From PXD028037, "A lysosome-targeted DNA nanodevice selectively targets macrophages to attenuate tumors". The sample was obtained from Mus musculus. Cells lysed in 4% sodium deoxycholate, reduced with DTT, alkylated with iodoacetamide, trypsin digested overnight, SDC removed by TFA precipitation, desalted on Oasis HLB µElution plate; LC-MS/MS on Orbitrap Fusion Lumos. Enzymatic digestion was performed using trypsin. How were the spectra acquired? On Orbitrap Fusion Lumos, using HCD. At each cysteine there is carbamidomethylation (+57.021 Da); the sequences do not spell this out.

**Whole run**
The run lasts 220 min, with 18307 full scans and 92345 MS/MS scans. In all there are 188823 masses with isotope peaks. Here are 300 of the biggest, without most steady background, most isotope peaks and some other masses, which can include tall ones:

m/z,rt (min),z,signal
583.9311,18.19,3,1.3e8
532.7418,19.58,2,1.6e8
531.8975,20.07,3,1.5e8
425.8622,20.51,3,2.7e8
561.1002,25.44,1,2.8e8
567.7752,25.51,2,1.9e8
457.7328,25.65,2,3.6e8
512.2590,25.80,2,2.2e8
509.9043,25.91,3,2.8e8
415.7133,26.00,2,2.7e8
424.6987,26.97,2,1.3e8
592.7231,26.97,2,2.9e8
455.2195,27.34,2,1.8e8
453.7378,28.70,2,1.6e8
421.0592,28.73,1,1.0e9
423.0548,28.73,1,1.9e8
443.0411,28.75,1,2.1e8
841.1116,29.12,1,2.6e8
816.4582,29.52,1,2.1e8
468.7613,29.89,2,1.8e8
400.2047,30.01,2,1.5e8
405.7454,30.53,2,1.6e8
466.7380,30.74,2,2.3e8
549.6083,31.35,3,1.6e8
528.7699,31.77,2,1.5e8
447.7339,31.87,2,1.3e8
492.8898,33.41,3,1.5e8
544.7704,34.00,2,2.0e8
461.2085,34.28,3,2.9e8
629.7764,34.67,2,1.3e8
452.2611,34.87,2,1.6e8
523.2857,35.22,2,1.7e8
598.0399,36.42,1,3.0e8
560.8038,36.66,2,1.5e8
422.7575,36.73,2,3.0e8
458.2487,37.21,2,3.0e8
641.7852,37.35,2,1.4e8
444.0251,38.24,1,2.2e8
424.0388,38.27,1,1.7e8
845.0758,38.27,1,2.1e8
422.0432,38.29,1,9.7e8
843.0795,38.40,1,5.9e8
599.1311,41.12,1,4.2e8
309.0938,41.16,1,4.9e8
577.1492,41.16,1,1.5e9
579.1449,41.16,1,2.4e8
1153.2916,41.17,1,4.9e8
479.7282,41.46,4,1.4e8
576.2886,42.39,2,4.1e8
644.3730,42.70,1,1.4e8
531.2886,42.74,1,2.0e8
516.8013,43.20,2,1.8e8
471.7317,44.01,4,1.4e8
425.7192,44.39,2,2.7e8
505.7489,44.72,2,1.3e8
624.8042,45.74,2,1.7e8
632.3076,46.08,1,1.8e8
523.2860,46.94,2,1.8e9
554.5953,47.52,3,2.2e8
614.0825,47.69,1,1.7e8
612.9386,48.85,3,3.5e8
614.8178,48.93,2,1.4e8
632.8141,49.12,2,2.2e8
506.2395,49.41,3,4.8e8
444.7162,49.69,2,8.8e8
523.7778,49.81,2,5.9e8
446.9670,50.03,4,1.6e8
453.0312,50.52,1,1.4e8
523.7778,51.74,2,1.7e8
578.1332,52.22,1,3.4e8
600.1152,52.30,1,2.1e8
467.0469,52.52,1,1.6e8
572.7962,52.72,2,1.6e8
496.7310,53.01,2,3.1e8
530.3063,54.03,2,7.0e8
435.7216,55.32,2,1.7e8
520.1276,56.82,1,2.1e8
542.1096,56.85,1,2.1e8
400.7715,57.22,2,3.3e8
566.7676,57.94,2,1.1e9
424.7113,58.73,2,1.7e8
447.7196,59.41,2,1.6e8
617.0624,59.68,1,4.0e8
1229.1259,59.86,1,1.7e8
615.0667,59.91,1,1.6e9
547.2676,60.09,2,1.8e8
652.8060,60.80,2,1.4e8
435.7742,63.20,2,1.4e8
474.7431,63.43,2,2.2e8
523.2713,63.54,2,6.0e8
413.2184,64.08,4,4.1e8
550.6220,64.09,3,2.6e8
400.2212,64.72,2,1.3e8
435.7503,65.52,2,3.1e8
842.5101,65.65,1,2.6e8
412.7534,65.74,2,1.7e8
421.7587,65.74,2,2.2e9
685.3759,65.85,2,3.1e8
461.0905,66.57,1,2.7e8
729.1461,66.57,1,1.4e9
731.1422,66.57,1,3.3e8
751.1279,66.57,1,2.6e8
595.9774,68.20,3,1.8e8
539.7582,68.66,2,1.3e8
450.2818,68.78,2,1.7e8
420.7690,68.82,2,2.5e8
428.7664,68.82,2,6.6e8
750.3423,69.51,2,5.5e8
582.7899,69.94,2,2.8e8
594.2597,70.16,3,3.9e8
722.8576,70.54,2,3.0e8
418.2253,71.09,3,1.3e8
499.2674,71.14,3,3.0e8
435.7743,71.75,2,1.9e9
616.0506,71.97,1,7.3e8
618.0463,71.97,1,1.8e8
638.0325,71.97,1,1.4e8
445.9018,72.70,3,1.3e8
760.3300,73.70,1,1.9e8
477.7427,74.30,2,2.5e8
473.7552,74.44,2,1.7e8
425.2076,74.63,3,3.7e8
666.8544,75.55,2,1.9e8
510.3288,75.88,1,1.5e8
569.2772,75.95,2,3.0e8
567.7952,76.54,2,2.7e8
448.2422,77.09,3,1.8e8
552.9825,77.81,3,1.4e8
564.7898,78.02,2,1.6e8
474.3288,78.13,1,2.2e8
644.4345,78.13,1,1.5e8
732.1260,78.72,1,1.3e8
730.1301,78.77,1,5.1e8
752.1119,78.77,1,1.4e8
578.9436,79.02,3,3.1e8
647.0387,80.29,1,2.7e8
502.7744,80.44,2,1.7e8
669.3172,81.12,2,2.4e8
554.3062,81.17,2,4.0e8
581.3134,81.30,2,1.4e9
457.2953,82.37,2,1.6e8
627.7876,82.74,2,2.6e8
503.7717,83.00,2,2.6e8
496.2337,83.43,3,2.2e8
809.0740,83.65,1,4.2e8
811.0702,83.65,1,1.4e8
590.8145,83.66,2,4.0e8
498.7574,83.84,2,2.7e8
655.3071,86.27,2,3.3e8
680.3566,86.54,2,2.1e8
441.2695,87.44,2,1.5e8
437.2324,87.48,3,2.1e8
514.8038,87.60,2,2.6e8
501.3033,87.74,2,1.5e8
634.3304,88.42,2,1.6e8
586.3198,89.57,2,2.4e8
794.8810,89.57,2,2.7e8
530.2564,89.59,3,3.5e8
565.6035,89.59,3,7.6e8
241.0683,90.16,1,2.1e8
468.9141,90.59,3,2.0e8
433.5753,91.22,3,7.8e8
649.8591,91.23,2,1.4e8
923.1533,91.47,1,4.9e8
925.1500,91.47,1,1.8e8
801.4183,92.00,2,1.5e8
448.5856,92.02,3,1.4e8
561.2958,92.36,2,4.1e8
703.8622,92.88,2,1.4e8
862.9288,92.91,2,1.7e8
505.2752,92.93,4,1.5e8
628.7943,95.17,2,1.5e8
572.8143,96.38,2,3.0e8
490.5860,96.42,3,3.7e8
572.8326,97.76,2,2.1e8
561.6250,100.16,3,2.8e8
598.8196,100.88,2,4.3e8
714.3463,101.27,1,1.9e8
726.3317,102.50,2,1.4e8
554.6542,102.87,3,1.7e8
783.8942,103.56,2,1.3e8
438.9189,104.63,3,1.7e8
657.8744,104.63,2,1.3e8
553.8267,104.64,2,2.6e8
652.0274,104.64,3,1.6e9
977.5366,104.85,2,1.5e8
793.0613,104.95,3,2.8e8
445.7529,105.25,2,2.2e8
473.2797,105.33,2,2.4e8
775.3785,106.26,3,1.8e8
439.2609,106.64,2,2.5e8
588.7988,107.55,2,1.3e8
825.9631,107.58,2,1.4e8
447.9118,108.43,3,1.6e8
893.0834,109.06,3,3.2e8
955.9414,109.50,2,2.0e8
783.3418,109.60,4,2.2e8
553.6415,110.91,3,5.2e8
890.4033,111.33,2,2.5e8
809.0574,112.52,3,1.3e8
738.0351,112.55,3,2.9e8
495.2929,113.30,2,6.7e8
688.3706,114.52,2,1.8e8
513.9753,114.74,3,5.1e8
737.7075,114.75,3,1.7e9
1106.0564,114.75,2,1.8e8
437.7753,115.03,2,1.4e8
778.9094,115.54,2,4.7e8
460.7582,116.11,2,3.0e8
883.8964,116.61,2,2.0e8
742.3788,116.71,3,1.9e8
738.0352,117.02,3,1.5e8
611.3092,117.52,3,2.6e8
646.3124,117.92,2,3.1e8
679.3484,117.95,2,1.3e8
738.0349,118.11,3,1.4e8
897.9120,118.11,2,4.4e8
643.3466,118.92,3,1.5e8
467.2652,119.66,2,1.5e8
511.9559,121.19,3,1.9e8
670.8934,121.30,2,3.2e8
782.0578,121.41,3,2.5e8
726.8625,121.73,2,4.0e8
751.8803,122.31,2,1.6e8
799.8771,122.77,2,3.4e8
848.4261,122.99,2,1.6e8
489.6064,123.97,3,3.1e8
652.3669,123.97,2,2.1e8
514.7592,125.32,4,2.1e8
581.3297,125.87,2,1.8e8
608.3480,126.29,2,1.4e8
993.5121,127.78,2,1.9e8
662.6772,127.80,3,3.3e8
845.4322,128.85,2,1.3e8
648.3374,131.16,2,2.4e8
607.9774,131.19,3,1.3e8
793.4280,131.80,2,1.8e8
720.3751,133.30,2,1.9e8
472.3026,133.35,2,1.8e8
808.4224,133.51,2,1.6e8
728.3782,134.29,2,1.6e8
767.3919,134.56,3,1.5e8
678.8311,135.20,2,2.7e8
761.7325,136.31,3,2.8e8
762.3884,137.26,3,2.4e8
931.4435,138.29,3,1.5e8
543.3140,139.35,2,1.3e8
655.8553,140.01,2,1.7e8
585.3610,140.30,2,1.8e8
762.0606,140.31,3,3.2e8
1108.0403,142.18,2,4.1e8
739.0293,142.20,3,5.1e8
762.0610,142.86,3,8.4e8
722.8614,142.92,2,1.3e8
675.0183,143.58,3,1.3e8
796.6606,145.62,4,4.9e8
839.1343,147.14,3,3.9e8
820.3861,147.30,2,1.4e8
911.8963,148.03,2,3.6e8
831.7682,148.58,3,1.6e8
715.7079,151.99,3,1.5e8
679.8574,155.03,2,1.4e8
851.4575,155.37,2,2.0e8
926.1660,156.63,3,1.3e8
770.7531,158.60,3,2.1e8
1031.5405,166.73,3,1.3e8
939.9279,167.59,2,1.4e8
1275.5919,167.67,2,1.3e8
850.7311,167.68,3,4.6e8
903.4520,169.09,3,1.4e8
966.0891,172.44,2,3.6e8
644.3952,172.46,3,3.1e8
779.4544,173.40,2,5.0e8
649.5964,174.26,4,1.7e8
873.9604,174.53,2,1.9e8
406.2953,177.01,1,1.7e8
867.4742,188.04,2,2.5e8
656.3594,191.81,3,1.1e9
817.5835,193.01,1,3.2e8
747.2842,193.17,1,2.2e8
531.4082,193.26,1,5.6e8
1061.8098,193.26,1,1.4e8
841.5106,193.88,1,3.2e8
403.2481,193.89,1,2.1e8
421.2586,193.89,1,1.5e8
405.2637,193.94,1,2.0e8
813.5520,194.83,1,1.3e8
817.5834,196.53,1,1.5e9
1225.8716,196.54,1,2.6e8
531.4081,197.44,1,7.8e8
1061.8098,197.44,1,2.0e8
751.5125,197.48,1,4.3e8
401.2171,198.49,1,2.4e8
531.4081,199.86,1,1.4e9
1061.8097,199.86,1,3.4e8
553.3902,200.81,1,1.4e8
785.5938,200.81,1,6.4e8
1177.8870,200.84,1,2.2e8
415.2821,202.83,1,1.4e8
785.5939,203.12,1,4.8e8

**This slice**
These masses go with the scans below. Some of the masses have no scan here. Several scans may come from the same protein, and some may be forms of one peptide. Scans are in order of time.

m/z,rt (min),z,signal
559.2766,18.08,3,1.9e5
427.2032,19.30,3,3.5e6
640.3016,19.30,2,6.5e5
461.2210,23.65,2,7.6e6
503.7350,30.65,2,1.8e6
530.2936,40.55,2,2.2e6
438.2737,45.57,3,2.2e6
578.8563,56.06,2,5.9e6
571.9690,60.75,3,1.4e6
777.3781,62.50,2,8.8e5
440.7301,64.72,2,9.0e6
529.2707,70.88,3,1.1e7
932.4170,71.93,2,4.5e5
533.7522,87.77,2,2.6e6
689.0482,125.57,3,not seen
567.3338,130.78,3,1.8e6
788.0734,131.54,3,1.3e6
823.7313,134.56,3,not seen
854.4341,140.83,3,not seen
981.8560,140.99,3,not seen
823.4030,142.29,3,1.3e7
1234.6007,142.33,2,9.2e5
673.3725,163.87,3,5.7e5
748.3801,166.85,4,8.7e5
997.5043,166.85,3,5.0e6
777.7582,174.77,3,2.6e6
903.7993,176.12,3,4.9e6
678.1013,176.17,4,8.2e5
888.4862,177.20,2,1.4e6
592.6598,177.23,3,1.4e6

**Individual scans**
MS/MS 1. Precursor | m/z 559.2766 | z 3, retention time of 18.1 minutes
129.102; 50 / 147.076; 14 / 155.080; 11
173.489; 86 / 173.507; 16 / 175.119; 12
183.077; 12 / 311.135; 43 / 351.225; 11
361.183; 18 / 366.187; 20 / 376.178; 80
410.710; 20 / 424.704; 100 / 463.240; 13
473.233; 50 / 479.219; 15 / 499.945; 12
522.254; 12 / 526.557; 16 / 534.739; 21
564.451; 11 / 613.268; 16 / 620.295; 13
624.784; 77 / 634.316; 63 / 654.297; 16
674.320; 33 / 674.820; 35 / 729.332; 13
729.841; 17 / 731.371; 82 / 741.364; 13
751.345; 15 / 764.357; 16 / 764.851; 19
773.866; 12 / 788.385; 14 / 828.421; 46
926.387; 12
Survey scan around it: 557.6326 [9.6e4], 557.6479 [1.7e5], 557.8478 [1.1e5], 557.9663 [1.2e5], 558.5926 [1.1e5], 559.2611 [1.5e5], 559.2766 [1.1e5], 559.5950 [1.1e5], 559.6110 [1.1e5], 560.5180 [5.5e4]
Peak labels:
y1 +R 175.119
y6 634.316
y7 +P 731.371
y7++ 366.187
y8 +P 828.421
y9++ +P 463.240
b6 654.297
b7 +P 751.345
b7++ 376.178
b8++ +P 424.704
b9++ +P 473.233
ID: SGSHREPPPPPSSSTR - 90%

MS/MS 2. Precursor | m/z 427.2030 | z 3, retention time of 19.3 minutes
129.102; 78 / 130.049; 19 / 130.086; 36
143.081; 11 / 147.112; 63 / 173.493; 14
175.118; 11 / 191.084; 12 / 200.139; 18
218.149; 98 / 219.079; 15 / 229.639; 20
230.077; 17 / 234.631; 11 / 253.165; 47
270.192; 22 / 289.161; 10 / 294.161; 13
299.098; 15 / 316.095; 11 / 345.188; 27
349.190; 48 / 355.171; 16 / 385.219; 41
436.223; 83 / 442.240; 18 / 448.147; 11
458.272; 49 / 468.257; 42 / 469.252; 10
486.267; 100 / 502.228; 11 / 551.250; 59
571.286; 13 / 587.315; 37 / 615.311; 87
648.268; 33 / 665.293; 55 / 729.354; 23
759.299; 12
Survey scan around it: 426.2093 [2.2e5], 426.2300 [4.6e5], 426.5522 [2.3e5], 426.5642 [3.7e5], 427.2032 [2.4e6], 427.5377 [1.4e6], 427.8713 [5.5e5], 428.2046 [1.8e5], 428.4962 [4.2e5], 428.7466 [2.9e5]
Peak labels:
y1 +K 147.112
y2 +A 218.149
y3 +M 349.190
y4 +S 436.223
y5 +D 551.250
y6 +N 665.293
b2 +LR 270.192
b3 +D 385.219
b4 +T 486.267
b5 +E 615.311
b6 +N 729.354
y1-H2O 129.102
y1-NH3 130.086
y2-H2O 200.139
y6-NH3 648.268
b2-NH3 253.165
b4-H2O 468.257
b4-H2O++ 234.631
a4 458.272
a5 587.315
int SM-CO 191.084
int SM 219.079
int ND 230.077
int NDSM 448.147
int RDTE 502.228
ID: LRDTENDSMAK - 99%

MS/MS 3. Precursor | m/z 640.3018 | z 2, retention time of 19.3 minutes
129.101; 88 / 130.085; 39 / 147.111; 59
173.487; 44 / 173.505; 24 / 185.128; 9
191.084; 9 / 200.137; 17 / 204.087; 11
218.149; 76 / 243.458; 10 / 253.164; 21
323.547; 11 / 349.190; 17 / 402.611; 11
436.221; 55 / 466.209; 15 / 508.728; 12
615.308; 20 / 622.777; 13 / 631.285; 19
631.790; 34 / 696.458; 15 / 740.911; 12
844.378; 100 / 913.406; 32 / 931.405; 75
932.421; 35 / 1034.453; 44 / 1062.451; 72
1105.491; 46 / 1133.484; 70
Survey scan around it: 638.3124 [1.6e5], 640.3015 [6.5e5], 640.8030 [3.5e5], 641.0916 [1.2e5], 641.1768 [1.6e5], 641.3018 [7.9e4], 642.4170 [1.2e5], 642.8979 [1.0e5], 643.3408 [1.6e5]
Same neutral mass as scan 2, in a different charge state and at about the same time. The peaks in common include that scan's b5, y1, y2, y3 and y4.
Peak labels:
y1 +K 147.111
y2 +A 218.149
y3 +M 349.190
y4 +S 436.221
b5 615.308
b7 +ND 844.378
b8 +S 931.405
b8++ 466.209
b9 +M 1062.451
b10 +A 1133.484
y1-H2O 129.101
y1-NH3 130.085
y2-H2O 200.137
b2-NH3 253.164
b8-H2O 913.406
a9 1034.453
a10 1105.491
parent-H2O++ 631.285
parent-NH3++ 631.790
ID: LRDTENDSMAK - 99%

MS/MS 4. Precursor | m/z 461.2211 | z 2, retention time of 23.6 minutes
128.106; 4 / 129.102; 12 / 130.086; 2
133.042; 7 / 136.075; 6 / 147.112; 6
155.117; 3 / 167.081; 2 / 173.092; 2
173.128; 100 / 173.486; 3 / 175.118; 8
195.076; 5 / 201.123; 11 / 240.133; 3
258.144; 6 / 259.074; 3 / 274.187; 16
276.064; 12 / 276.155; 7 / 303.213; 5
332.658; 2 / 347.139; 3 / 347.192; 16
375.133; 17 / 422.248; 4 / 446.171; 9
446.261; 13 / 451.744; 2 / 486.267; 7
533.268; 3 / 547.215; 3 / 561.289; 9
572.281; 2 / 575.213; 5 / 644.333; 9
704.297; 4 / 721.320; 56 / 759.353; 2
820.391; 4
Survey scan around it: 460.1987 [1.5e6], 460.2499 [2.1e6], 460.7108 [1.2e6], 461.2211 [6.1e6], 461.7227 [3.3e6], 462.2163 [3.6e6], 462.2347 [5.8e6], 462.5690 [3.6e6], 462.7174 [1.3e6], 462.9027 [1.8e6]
Peak labels:
y1 +K 147.112
y2 +E 276.155
y3 +A 347.192
y4 +V 446.261
y5 +D 561.289
y6 +C 721.320
y7 +V 820.391
b2 +TV 201.123
y1-H2O 129.102
y1-NH3 130.086
y2-H2O 258.144
y6-NH3 704.297
a2 173.128
int CD 276.064
int VCD 375.133
int CDVA 446.171
C(cam) immonium 133.042
ID: TVCDVAEK - 99%

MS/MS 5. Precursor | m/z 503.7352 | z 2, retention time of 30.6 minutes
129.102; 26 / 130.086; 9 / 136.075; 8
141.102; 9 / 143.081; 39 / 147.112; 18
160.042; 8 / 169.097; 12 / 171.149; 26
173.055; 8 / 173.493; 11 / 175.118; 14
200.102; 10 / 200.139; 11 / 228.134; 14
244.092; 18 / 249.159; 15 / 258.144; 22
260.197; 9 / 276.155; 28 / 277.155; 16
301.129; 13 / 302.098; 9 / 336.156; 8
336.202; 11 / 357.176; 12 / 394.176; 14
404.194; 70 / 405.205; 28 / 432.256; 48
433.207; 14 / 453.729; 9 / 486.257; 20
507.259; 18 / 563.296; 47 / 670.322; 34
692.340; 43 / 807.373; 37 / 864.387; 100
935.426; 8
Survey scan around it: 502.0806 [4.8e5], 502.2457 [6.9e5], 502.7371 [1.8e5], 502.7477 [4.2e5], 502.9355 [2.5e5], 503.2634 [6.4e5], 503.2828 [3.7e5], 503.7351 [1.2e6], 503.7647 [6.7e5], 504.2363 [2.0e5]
Peak labels:
y1 +R 175.118
y4 +GTV 432.256
y5 +M 563.296
y6 +E 692.340
y7 +D 807.373
y8 +G 864.387
y9 +A 935.426
b2 +AA 143.081
b3 +G 200.102
int GD 173.055
int AGD 244.092
int GTV 258.144
int GDE 302.098
ID: AAGDEMGTVR - 99%
Probable co-eluting peptide: VVHYLCSK (2+, m/z 503.26): y1 147.112, b3 336.202, y3 394.176, y4 507.259, y5 670.322

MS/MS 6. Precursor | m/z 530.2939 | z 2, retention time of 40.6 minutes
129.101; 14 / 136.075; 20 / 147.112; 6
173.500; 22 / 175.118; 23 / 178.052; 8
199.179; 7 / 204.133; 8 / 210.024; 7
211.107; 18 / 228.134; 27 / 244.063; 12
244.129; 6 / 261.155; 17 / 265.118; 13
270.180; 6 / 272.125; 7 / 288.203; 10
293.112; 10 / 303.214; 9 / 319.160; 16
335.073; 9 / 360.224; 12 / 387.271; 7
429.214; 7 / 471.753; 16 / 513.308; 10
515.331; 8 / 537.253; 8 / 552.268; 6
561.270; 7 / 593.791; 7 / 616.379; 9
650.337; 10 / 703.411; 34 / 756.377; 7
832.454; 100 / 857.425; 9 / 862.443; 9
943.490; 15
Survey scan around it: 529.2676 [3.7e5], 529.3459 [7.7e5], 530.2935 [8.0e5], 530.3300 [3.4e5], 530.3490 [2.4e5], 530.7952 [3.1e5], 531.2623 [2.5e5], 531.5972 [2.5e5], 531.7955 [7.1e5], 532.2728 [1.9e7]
Peak labels:
y1 +R 175.118
y2 +L 288.203
y3 +V 387.271
y4 +Q 515.331
y5 +T 616.379
y6 +S 703.411
y7 +E 832.454
b2 +VQ 228.134
y8-NH3 943.490
y8-H2O++ 471.753
b2-NH3 211.107
ID: VQESTQVLR - 99%

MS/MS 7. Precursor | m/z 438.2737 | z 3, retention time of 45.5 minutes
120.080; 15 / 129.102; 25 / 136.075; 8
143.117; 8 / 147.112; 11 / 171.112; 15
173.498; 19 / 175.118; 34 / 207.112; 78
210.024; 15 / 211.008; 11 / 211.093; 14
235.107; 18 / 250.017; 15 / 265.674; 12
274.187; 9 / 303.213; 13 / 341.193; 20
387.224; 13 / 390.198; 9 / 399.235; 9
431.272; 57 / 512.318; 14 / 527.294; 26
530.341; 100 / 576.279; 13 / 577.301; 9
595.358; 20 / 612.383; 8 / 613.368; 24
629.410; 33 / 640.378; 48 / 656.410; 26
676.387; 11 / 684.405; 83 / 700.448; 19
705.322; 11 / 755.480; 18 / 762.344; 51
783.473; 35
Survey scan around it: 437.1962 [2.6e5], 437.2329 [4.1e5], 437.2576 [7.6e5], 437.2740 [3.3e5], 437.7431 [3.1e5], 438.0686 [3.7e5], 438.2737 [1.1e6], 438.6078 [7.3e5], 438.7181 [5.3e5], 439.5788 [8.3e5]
Peak labels:
y1 +R 175.118
y2 +K 303.213
y3 +Q 431.272
y4 +V 530.341
y4++ 265.674
y5 +V 629.410
y6 +A 700.448
b3 +IRE 399.235
b4 +L 512.318
b5 +T 613.368
b6 +A 684.405
b7 +V 783.473
y5-NH3 612.383
b5-H2O 595.358
a6 656.410
a7 755.480
int AV-CO 143.117
int AV 171.112
ID: IRELTAVVQKR - 99%

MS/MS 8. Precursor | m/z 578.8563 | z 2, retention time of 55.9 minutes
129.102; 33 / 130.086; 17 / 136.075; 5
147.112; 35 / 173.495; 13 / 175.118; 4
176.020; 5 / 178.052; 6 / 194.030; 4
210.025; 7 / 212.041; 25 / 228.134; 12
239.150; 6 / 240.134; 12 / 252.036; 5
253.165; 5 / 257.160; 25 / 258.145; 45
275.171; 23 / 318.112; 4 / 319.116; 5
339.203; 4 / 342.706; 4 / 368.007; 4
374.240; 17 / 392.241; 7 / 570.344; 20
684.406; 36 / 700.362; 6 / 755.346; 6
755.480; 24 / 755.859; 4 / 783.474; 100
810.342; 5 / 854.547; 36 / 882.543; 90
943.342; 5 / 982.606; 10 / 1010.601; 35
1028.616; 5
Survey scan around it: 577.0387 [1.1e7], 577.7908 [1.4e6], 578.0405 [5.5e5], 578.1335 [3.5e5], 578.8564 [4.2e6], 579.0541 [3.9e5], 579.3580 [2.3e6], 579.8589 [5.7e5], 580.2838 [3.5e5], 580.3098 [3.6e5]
Relative to scan 7, the neutral mass is about 156.10 Da lighter. The peaks in common include that scan's b6 and b7. Shifted by that mass: that scan's y2 to 147.112 (y1 here), y3 to 275.171 (y2 here), y4 to 374.240 (y3 here).
Peak labels:
y1 +K 147.112
y2 +Q 275.171
y3 +V 374.240
b6 684.406
b6++ 342.706
b7 +V 783.474
b7++ 392.241
b8 +V 882.543
b9 +Q 1010.601
y1-H2O 129.102
y1-NH3 130.086
y2-H2O 257.160
y2-NH3 258.145
b2-NH3 253.165
a7 755.480
a8 854.547
a9 982.606
parent-NH3++ 570.344
int VQ 228.134
ID: IRELTAVVQK - 90%

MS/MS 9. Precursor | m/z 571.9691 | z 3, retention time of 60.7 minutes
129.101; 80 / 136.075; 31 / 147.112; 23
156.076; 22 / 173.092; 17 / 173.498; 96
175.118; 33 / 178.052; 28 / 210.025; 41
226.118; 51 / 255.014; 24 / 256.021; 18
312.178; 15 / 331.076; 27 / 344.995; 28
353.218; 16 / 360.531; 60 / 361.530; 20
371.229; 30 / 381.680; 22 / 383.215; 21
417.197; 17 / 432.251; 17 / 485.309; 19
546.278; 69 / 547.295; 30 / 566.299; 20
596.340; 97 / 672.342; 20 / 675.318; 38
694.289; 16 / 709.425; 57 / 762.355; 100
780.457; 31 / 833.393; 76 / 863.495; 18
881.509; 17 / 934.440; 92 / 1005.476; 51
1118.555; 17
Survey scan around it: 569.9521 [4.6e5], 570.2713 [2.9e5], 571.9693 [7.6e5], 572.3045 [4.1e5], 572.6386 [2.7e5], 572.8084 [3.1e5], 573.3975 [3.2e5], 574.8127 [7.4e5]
Peak labels:
y1 +R 175.118
y2 +H 312.178
y3 +A 383.215
y4 +Y 546.278
y5 +E 675.318
y6 +S 762.355
y6++ 381.680
y7 +A 833.393
y7++ 417.197
y8 +T 934.440
y9 +A 1005.476
y10 +I 1118.555
y12++ +PQ 672.342
b3 +KLE 371.229
b5 +PQ 596.340
b6 +I 709.425
b7 +A 780.457
b8 +T 881.509
b3-H2O 353.218
b8-H2O 863.495
b8-H2O++ 432.251
parent-NH3+++ 566.299
int AT 173.092
int PQ 226.118
Y immonium 136.075
ID: KLEPQIATASEYAHR - 99%

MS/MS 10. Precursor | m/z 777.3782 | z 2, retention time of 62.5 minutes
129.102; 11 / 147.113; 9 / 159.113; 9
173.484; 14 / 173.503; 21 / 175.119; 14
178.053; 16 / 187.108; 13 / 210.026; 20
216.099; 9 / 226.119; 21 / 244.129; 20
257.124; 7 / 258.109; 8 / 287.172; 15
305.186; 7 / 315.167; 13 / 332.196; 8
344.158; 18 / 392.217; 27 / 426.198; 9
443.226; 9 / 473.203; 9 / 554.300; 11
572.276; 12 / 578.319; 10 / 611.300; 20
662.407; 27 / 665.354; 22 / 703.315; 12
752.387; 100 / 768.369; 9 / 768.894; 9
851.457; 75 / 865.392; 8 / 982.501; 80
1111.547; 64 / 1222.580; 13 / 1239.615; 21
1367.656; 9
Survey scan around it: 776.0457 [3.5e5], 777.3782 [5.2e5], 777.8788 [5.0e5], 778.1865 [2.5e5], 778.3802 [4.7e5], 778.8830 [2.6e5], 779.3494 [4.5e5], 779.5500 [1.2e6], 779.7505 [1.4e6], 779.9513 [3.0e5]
Peak labels:
y1 +K 147.113
y3 +SA 305.186
y4 +S 392.217
y6 +SV 578.319
y7 +S 665.354
y8 +S 752.387
y9 +V 851.457
y10 +M 982.501
y11 +E 1111.547
y12 +Q 1239.615
y14 +GA 1367.656
b2 +VS 187.108
b3 +G 244.129
b4 +A 315.167
b5 +Q 443.226
b6 +E 572.276
b7 +M 703.315
y1-H2O 129.102
y3-H2O 287.172
y12-NH3 1222.580
y12-H2O++ 611.300
b3-H2O 226.119
b5-NH3 426.198
a2 159.113
parent-H2O++ 768.369
int SGA 216.099
int GAQ 257.124
int QE 258.109
int SGAQ 344.158
ID: VSGAQEMVSSSVSSAK - 99%

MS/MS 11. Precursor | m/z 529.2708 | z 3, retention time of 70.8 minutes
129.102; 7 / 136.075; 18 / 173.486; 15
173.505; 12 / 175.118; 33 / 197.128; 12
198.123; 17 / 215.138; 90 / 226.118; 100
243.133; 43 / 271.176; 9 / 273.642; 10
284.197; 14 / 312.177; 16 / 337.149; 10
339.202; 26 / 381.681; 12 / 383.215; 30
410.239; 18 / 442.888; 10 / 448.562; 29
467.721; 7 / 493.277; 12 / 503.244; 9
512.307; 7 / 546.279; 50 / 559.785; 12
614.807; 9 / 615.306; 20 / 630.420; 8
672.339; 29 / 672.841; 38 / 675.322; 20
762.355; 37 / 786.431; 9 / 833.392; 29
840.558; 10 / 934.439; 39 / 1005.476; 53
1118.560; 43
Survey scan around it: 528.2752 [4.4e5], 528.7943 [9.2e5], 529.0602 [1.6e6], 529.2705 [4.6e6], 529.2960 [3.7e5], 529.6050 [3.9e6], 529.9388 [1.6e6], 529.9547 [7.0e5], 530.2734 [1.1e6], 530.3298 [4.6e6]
Against scan 9, the neutral mass is about 128.09 Da lighter. Recurring here: that scan's y5, y6, y6++, y7, y8, y9, y10 and y12++. Moved by the same mass: scan 9's b3 to 243.133 (b2 here).
Peak labels:
y1 +R 175.118
y2 +H 312.177
y3 +A 383.215
y4 +Y 546.279
y4++ 273.642
y5 +E 675.322
y6 +S 762.355
y6++ 381.681
y7 +A 833.392
y8 +T 934.439
y8++ 467.721
y9 +A 1005.476
y9++ 503.244
y10 +I 1118.560
y10++ 559.785
y12++ +PQ 672.339
y12+++ 448.562
b2 +LE 243.133
y11-H2O++ 614.807
y11-NH3++ 615.306
a2 215.138
int PQ-CO 198.123
int PQ 226.118
int PQI 339.202
int PQIA 410.239
Y immonium 136.075
y12++ M+1 672.841
ID: LEPQIATASEYAHR - 99%

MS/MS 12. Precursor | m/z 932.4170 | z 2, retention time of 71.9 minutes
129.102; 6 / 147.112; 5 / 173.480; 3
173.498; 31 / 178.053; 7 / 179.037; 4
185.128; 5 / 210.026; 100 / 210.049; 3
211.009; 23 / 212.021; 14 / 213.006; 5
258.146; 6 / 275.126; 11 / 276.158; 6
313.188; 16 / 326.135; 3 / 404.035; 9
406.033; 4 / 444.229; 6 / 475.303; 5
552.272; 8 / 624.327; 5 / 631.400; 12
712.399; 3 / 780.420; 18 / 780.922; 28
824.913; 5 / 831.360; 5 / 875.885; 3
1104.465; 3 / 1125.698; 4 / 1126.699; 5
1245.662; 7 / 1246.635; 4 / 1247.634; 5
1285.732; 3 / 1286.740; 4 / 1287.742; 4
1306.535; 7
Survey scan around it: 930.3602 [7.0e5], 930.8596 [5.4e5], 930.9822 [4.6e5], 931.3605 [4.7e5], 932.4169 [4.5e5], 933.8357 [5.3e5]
Peak labels: -
ID: none found

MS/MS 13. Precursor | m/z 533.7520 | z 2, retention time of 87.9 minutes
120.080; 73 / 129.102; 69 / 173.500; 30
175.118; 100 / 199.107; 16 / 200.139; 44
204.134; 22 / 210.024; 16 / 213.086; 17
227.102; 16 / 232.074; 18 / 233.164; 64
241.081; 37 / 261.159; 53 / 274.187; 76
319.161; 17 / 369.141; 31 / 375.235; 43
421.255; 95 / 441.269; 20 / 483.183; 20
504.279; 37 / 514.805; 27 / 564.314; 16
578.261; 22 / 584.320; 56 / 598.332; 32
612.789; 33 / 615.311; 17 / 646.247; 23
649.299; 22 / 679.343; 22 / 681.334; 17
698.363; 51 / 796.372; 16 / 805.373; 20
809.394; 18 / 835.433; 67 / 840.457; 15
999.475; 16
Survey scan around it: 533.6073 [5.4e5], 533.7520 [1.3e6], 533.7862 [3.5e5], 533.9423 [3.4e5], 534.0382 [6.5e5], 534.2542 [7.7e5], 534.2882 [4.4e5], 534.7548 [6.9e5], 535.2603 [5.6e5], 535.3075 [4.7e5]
Peak labels:
y1 +R 175.118
y2 +V 274.187
y3 +F 421.255
y4 +Y 584.320
y5 +N 698.363
b2 +[Gln->pyro-Glu]-QE 241.081
b3 +Q 369.141
b4 +N 483.183
b5 +Y 646.247
y5-NH3 681.334
y6-NH3 809.394
a2 213.086
F immonium 120.080
ID: [Gln->pyro-Glu]-QEQNYFVR - 99%

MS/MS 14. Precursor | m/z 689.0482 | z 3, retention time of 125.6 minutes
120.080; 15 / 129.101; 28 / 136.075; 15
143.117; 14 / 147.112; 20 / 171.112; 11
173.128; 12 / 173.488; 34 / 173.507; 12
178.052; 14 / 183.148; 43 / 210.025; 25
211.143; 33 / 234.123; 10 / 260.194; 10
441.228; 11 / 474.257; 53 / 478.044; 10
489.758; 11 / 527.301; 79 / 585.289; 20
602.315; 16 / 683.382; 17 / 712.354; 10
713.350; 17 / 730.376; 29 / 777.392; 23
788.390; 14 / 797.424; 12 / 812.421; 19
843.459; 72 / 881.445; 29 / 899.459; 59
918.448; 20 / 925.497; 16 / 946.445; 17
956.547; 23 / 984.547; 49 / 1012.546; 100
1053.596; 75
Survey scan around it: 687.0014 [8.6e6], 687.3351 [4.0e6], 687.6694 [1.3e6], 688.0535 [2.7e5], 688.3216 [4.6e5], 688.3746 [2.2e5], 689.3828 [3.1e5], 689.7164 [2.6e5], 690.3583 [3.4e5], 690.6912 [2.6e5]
Peak labels:
y1 +K 147.112
y4 +PTE 474.257
y5 +Q 602.315
y6 +Q 730.376
y7 +L 843.459
y8 +I 956.547
y9 +P 1053.596
y9++ 527.301
b2 +GL 171.112
b6 683.382
b7 +E 812.421
b8 +S 899.459
b9 +L 1012.546
y1-H2O 129.101
y5-NH3 585.289
y6-H2O 712.354
y6-NH3 713.350
b8-H2O 881.445
b8-H2O++ 441.228
a2 143.117
a9 984.547
int LP-CO 183.148
int LP 211.143
ID: GLDRLQESLPILQQPTEK - 99%

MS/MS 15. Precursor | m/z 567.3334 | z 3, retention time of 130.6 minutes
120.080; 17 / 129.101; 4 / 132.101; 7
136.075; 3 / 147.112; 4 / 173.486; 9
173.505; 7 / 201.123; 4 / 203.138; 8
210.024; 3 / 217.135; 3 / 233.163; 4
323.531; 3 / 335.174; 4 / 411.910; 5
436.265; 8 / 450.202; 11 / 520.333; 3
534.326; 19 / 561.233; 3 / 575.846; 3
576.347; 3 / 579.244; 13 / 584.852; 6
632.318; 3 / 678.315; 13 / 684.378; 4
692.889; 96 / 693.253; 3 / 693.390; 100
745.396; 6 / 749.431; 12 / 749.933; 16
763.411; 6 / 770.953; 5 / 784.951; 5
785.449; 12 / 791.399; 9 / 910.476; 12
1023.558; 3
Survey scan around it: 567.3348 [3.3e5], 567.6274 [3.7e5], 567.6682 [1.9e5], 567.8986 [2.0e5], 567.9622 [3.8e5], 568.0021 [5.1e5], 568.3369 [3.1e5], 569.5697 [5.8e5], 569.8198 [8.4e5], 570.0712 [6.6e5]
Peak labels:
y1 +L 132.101
y2 +A 203.138
b8++ 436.265
b10++ +PV 534.326
b11++ +T 584.852
b13++ +TD 692.889
b14++ +L 749.431
b15++ +A 784.951
b11-H2O++ 575.846
b11-NH3++ 576.347
b13-NH3++ 684.378
b13++ M+1 693.390
b14++ M+1 749.933
ID: RRPPGPPLPVTTDLAL - 90%

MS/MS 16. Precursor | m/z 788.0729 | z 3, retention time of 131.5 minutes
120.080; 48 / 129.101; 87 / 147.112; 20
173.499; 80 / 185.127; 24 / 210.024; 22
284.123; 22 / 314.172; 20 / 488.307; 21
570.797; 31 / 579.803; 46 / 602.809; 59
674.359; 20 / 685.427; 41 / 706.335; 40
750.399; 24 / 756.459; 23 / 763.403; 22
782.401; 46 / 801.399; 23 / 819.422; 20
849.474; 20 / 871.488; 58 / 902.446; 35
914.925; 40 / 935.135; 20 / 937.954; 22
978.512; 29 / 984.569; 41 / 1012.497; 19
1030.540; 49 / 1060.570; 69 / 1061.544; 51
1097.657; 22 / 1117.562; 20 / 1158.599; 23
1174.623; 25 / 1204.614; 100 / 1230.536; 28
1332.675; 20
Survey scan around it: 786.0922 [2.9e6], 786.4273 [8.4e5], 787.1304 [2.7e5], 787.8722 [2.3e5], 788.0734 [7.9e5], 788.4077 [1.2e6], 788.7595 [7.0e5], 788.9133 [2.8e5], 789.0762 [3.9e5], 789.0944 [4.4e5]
Peak labels:
y1 +K 147.112
y4 +VLE 488.307
y6 +FD 750.399
y7 +V 849.474
y8 +E 978.512
y10 +PE 1204.614
y10++ 602.809
y11 +Q 1332.675
y19++ 1117.562
b7 801.399
b8 +T 902.446
b9 +K 1030.540
b10 +Q 1158.599
b10++ 579.803
b16++ 937.954
y1-H2O 129.101
b10-H2O++ 570.797
parent-NH3+++ 782.401
F immonium 120.080
ID: KLDEDSLTKQPEEVFDVLEK - 99%

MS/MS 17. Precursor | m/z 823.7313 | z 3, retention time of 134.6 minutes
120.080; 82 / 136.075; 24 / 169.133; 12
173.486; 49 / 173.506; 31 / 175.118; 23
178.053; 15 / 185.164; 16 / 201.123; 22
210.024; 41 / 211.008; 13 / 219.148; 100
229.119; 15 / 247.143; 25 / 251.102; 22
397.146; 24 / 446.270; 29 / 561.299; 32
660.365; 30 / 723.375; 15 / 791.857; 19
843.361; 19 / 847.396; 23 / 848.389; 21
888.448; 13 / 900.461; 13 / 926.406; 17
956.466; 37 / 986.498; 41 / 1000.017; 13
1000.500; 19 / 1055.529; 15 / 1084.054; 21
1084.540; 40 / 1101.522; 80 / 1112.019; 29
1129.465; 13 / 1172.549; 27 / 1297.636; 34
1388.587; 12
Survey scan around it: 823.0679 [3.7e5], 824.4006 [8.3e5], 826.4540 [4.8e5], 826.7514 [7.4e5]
Peak labels:
y1 +R 175.118
y4 +TAV 446.270
y5 +D 561.299
y6 +V 660.365
y8 +YY 986.498
y9 +N[Deamidated] 1101.522
y11 +PV 1297.636
y15++ 847.396
y20++ 1112.019
b2 +FV 247.143
b9 1000.500
b11 +GD 1172.549
a2 219.148
int HSGD 397.146
F immonium 120.080
Y immonium 136.075
ID: FVDGLMIHSGDPVN[Deamidated]YYVDTAVR - 90%

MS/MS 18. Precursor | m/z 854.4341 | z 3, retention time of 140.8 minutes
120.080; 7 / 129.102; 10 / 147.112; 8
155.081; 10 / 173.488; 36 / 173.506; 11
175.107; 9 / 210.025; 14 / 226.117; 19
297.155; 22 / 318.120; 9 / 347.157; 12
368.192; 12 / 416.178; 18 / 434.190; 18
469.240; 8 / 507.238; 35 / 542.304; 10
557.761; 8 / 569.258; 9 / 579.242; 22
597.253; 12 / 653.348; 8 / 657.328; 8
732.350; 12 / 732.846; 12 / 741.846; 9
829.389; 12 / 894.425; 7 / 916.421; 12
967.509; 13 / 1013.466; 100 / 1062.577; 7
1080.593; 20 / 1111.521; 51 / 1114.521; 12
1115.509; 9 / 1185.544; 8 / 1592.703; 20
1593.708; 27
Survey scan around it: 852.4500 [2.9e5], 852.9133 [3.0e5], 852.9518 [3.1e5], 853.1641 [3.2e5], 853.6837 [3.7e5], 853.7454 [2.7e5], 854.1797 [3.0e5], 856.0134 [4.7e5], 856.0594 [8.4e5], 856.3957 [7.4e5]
Peak labels:
y5 542.304
y6 +D 657.328
y8 +GD 829.389
y9 +S 916.421
y10 +P 1013.466
y10++ 507.238
y11 +T 1114.521
y11++ 557.761
y12 +A 1185.544
b2 +GP 155.081
b10 967.509
b11 +L 1080.593
y16-H2O++ 732.350
y16-NH3++ 732.846
b11-H2O 1062.577
int PGA 226.117
int QAP 297.155
int AQAP 368.192
int PGAAAT 469.240
ID: GPGDVVSIEILPGAAATPSGDDAQAPR - 90%

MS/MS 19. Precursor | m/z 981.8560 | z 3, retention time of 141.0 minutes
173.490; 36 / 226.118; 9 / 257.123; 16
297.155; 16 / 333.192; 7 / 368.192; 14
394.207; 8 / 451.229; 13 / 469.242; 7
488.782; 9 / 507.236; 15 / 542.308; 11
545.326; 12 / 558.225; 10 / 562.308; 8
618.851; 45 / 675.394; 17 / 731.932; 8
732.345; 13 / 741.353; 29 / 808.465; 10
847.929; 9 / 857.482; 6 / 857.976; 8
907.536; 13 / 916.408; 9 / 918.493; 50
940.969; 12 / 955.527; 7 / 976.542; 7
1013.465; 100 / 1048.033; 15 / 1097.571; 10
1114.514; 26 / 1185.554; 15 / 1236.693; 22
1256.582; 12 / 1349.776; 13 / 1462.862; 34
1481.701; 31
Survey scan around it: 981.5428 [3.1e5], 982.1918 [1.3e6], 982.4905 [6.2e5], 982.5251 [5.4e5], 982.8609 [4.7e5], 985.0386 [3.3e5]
Relative to scan 18, this peptide measures about 382.27 Da heavier. The peaks in common include scan 18's y5, y9, y10, y10++, y11 and y12. Moved by the same mass: scan 18's b10 to 1349.776 (b13 here), b11 to 1462.862 (b14 here).
Peak labels:
y5 542.308
y9 916.408
y10 +P 1013.465
y10++ 507.236
y11 +T 1114.514
y12 +A 1185.554
y13 +A 1256.582
y16 +PGA 1481.701
y16++ 741.353
b8 808.465
b9 +V 907.536
b12 +SIE 1236.693
b12++ 618.851
b13 +I 1349.776
b13++ 675.394
b14 +L 1462.862
b14++ 731.932
y16-H2O++ 732.345
b10-H2O++ 488.782
b11-H2O++ 545.326
int PGA 226.118
int QAP 297.155
int AQAP 368.192
int PGAAAT 469.242
ID: ILRGPGDVVSIEILPGAAATPSGDDAQAPR - 90%

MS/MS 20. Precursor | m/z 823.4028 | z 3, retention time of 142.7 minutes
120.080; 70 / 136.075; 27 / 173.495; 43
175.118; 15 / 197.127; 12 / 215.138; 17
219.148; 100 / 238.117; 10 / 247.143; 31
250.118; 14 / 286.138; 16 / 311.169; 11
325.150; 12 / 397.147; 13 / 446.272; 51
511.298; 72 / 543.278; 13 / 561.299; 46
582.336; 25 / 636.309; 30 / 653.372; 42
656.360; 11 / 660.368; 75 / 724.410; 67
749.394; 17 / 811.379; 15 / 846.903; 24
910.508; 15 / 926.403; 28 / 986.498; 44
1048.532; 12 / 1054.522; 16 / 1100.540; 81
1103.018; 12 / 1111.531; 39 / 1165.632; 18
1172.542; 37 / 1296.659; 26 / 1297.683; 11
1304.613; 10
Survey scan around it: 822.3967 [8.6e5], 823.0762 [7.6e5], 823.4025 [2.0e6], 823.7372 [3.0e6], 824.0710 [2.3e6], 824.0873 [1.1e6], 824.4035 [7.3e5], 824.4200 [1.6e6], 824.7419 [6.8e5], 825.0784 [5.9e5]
Against scan 17, the neutral mass is about 0.99 Da lighter. Recurring here: that scan's b2, b11, y1, y4, y5, y6 and y8. Shifted by that mass, divided by the ion's charge: scan 17's y9 to 1100.540, y11 to 1296.659, y15++ to 846.903, y20++ to 1111.531.
Peak labels:
y1 +R 175.118
y4 +TAV 446.272
y5 +D 561.299
y6 +V 660.368
y8 +YY 986.498
y9 +N 1100.540
y11 +PV 1296.659
y15++ 846.903
y20++ 1111.531
b2 +FV 247.143
b11 1172.542
y20-NH3++ 1103.018
a2 219.148
int PV 197.127
int DGL 286.138
int PVN 311.169
int HSGD 397.147
F immonium 120.080
Y immonium 136.075
ID: FVDGLMIHSGDPVNYYVDTAVR - 90%

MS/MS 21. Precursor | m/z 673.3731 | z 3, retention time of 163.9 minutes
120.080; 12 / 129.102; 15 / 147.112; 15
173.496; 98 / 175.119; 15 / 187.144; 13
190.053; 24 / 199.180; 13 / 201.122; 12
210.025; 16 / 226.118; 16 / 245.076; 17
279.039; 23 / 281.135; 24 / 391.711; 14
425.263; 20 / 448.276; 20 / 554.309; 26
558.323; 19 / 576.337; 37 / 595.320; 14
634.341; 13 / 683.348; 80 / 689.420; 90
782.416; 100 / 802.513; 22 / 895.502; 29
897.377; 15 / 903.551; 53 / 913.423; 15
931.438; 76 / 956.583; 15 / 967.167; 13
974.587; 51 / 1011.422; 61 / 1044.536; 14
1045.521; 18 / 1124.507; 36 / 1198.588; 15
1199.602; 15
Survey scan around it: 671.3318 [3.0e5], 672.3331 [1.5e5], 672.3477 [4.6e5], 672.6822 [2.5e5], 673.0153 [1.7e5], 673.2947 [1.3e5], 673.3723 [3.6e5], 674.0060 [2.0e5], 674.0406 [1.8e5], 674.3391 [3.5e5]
Peak labels:
y1 +K 147.112
y4 +STL 448.276
y5 +Q 576.337
y6 +L 689.420
y7 +I 802.513
y8 +T 903.551
y9 +A 974.587
b5 558.323
b8 +EDE 931.438
b9 +I 1044.536
y1-H2O 129.102
y9-H2O 956.583
b2-NH3 226.118
b8-H2O 913.423
b11-H2O 1198.588
b11-H2O M+1 1199.602
ID: NKTLTEDEIATILQSTLK - 99%

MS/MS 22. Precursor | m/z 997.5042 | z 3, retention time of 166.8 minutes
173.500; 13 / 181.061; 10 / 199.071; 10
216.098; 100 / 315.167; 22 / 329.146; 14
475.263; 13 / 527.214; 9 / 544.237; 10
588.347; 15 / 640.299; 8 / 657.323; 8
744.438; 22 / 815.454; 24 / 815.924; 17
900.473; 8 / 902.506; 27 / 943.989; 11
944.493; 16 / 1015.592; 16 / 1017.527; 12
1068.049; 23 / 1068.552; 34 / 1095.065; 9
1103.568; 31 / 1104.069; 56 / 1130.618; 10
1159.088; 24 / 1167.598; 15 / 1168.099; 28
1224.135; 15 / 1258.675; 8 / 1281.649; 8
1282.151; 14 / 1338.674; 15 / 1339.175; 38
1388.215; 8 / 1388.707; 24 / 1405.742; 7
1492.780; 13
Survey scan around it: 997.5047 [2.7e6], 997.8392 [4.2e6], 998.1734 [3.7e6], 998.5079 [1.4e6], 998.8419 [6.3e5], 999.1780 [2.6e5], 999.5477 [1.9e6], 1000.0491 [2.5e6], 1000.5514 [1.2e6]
Peak labels:
y4 475.263
y5 +L 588.347
y7 +GV 744.438
y9 +SA 902.506
y10 +L 1015.592
y11 +D 1130.618
y12 +Q 1258.675
y13 +F 1405.742
y14 +S 1492.780
y17++ +GIH 900.473
y18++ +S 943.989
y19++ +F 1017.527
y20++ +T 1068.049
y21++ +A 1103.568
y22++ +Q 1167.598
y23++ +L 1224.135
y24++ +D 1281.649
y25++ +N 1338.674
y26++ +V 1388.215
b2 +SQ 216.098
b3 +V 315.167
b5 +ND 544.237
b6 +L 657.323
y13-NH3 1388.707
y22-NH3++ 1159.088
b2-NH3 199.071
b5-NH3 527.214
b6-NH3 640.299
int VND 329.146
y18++ M+1 944.493
y20++ M+1 1068.552
y21++ M+1 1104.069
y22++ M+1 1168.099
y24++ M+1 1282.151
y25++ M+1 1339.175
ID: SQVNDLQATFSGIHSFQDLSAGVLAQTR - 99%

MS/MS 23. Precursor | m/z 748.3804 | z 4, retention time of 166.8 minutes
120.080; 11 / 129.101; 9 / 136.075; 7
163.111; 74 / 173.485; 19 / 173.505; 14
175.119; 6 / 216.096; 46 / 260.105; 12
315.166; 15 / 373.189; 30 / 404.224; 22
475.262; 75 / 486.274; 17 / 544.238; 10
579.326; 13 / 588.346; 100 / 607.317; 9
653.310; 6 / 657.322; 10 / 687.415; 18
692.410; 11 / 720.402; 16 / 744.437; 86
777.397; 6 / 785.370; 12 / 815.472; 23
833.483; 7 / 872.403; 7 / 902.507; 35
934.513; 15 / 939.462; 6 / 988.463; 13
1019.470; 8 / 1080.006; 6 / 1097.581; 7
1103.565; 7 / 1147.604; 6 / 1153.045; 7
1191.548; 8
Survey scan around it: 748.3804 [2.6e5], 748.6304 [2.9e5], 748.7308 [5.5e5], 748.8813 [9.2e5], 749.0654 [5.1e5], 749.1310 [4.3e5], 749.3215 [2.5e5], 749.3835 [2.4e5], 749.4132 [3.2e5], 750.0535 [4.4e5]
Same neutral mass as scan 22, at another charge and at about the same time. Shared peaks include that scan's b3, b5, b6, y4, y5, y7, y9 and y21++.
Peak labels:
y1 +R 175.119
y3 +QT 404.224
y4 +A 475.262
y5 +L 588.346
y6 +V 687.415
y7 +G 744.437
y8 +A 815.472
y9 +S 902.507
y21++ 1103.565
b2 +SQ 216.096
b3 +V 315.166
b5 +ND 544.238
b6 +L 657.322
b7 +Q 785.370
b18++ 988.463
b9-H2O 939.462
b20-NH3++ 1080.006
F immonium 120.080
ID: SQVNDLQATFSGIHSFQDLSAGVLAQTR - 99%

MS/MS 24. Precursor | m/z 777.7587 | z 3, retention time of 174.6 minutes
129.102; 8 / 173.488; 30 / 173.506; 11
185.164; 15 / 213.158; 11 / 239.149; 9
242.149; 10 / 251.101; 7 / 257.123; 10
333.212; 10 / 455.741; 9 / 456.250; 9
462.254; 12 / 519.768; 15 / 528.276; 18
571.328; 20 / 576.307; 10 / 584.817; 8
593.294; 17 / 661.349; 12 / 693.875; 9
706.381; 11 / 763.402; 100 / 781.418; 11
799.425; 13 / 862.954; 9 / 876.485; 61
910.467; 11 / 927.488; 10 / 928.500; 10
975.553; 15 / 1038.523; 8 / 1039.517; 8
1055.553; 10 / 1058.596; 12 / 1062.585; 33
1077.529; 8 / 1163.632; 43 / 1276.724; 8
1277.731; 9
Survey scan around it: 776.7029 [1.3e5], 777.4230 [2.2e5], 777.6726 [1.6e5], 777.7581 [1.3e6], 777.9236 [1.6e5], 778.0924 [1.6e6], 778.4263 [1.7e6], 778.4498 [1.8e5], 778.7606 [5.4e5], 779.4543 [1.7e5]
Peak labels:
y3 +SVK 333.212
y4 +E 462.254
y5 +M 593.294
y6 +L 706.381
y7 +G 763.402
y8 +L 876.485
y9 +V 975.553
y10 +S 1062.585
y11 +T 1163.632
y12 +L 1276.724
b4 456.250
b7 +ETL 799.425
b8 +Q 927.488
b9 +Q 1055.553
b9++ 528.276
b10++ +L 584.817
y1-H2O 129.102
b2-H2O 239.149
b7-H2O 781.418
b8-NH3 910.467
b8-NH3++ 455.741
b9-NH3 1038.523
b9-NH3++ 519.768
b10-NH3++ 576.307
int VL-CO 185.164
int VL 213.158
int LQ 242.149
int QQ 257.123
y12 M+1 1277.731
ID: QKAQETLQQLTSVLGLMESVK - 99%

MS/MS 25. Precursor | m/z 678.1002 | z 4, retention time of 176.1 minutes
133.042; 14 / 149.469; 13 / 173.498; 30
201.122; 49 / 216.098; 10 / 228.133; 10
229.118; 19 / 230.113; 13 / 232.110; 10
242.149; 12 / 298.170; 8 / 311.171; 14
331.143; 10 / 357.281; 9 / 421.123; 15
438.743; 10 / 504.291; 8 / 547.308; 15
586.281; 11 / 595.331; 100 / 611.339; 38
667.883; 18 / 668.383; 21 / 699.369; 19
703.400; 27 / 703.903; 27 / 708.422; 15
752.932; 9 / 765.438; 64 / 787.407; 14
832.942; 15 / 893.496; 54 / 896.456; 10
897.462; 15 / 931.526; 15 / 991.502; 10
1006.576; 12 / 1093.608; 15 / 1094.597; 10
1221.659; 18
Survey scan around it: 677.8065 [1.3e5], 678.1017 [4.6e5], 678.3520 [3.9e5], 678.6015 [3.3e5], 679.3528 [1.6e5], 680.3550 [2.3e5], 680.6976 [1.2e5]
Peak labels:
y5 595.331
y5++ 298.170
y6 +L 708.422
y7 +G 765.438
y8 +Q 893.496
y9 +I 1006.576
y10 +S 1093.608
y10++ 547.308
y12 +GA 1221.659
y12++ 611.339
y13++ +L 667.883
y14++ +A 703.400
y15++ +V 752.932
y16++ +C 832.942
b2 +DI 229.118
b5 +TQQ 586.281
b6 +L 699.369
y8-NH3++ 438.743
b8-H2O 896.456
a2 201.122
int QS 216.098
int TQ 230.113
int QL 242.149
int CVA 331.143
C(cam) immonium 133.042
y13++ M+1 668.383
y14++ M+1 703.903
ID: DITQQLQSMCVALGASIQGLPSHVR - 99%

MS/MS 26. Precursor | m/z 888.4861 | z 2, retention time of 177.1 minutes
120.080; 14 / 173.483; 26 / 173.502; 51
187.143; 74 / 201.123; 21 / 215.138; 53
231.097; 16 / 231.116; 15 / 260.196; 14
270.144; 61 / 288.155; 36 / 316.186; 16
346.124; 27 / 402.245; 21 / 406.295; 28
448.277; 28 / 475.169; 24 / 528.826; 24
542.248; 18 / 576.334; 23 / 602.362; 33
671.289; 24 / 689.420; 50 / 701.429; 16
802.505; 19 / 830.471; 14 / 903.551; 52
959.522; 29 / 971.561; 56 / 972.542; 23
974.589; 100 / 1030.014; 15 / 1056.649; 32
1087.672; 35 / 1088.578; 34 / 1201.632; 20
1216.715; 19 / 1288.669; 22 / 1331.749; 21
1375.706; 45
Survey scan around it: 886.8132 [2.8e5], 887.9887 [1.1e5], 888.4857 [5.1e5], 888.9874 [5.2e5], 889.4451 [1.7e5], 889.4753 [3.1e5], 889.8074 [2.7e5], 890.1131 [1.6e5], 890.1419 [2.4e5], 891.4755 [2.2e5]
Relative to scan 21, the neutral mass is about 242.14 Da lighter. The peaks in common include scan 21's y4, y5, y6, y7, y8 and y9. Moved by the same mass: that scan's b5 to 316.186 (b3 here).
Peak labels:
y2 +LK 260.196
y4 +ST 448.277
y5 +Q 576.334
y6 +L 689.420
y7 +I 802.505
y8 +T 903.551
y9 +A 974.589
y10 +I 1087.672
y11 +E 1216.715
y12 +D 1331.749
b2 +TL 215.138
b3 +T 316.186
b5-H2O 542.248
b6-H2O 671.289
a2 187.143
int TE 231.097
int TED 346.124
int TEDE 475.169
ID: TLTEDEIATILQSTLK - 99%

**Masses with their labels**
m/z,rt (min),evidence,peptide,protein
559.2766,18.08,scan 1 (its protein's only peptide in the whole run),SGSHREPPPPPSSSTR,Ocrl (rests on one peptide)
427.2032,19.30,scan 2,LRDTENDSMAK,Fmnl1
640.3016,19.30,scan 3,LRDTENDSMAK,Fmnl1
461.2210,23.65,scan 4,TVCDVAEK,Plin3
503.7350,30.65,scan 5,AAGDEMGTVR,Stk4
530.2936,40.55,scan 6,VQESTQVLR,Fmnl1 (or a close relative)
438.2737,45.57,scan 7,IRELTAVVQKR,Rps3
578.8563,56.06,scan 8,IRELTAVVQK,Rps3
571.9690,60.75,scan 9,KLEPQIATASEYAHR,Plin3
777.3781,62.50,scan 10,VSGAQEMVSSSVSSAK,Plin3
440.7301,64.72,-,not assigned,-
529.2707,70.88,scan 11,LEPQIATASEYAHR,Plin3
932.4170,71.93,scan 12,not assigned,-
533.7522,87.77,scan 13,[Gln->pyro-Glu]-QEQNYFVR,Plin3
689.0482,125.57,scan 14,GLDRLQESLPILQQPTEK,Plin3
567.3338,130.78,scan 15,RRPPGPPLPVTTDLAL,Fmnl1
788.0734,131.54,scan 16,KLDEDSLTKQPEEVFDVLEK,Stk4
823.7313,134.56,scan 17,FVDGLMIHSGDPVN[Deamidated]YYVDTAVR,Rps3
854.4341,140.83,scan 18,GPGDVVSIEILPGAAATPSGDDAQAPR,Fmnl1
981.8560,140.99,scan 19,ILRGPGDVVSIEILPGAAATPSGDDAQAPR,Fmnl1
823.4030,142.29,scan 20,FVDGLMIHSGDPVNYYVDTAVR,Rps3
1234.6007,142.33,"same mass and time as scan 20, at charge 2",FVDGLMIHSGDPVNYYVDTAVR,Rps3
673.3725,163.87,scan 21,NKTLTEDEIATILQSTLK,Stk4
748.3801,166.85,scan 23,SQVNDLQATFSGIHSFQDLSAGVLAQTR,Plin3
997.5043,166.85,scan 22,SQVNDLQATFSGIHSFQDLSAGVLAQTR,Plin3
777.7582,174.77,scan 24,QKAQETLQQLTSVLGLMESVK,Plin3
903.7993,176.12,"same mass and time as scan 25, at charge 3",DITQQLQSMCVALGASIQGLPSHVR,Plin3
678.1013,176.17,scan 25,DITQQLQSMCVALGASIQGLPSHVR,Plin3
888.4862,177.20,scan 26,TLTEDEIATILQSTLK,Stk4
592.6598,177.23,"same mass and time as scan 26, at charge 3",TLTEDEIATILQSTLK,Stk4

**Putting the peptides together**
- Scans 2, 3, 6, 15, 18 and 19: 5 peptides of Formin-like protein 1 (Fmnl1, Q9JL26). These scans cover residues 114-122, 414-424, 490-519 and 1079-1094 of its 1094 residues. 1 of the peptides could also come from a close relative.
- Scans 4, 9, 10, 11, 13, 14, 22, 23, 24 and 25: 9 peptides of Perilipin-3 (Plin3, Q9DBG5). These scans cover residues 58-65, 84-116, 129-144, 235-242, 267-287, 336-360 and 368-395 of its 437 residues.
- Scans 5, 16, 21 and 26: 4 peptides of Serine/threonine-protein kinase 4 (Stk4, Q9JI11). These scans cover residues 16-35, 118-135 and 333-342 of its 487 residues.
- Scans 7, 8, 17 and 20: 3 peptides of Small ribosomal subunit protein uS3 (Rps3, P62908). These scans cover residues 66-76 and 152-173 of its 243 residues.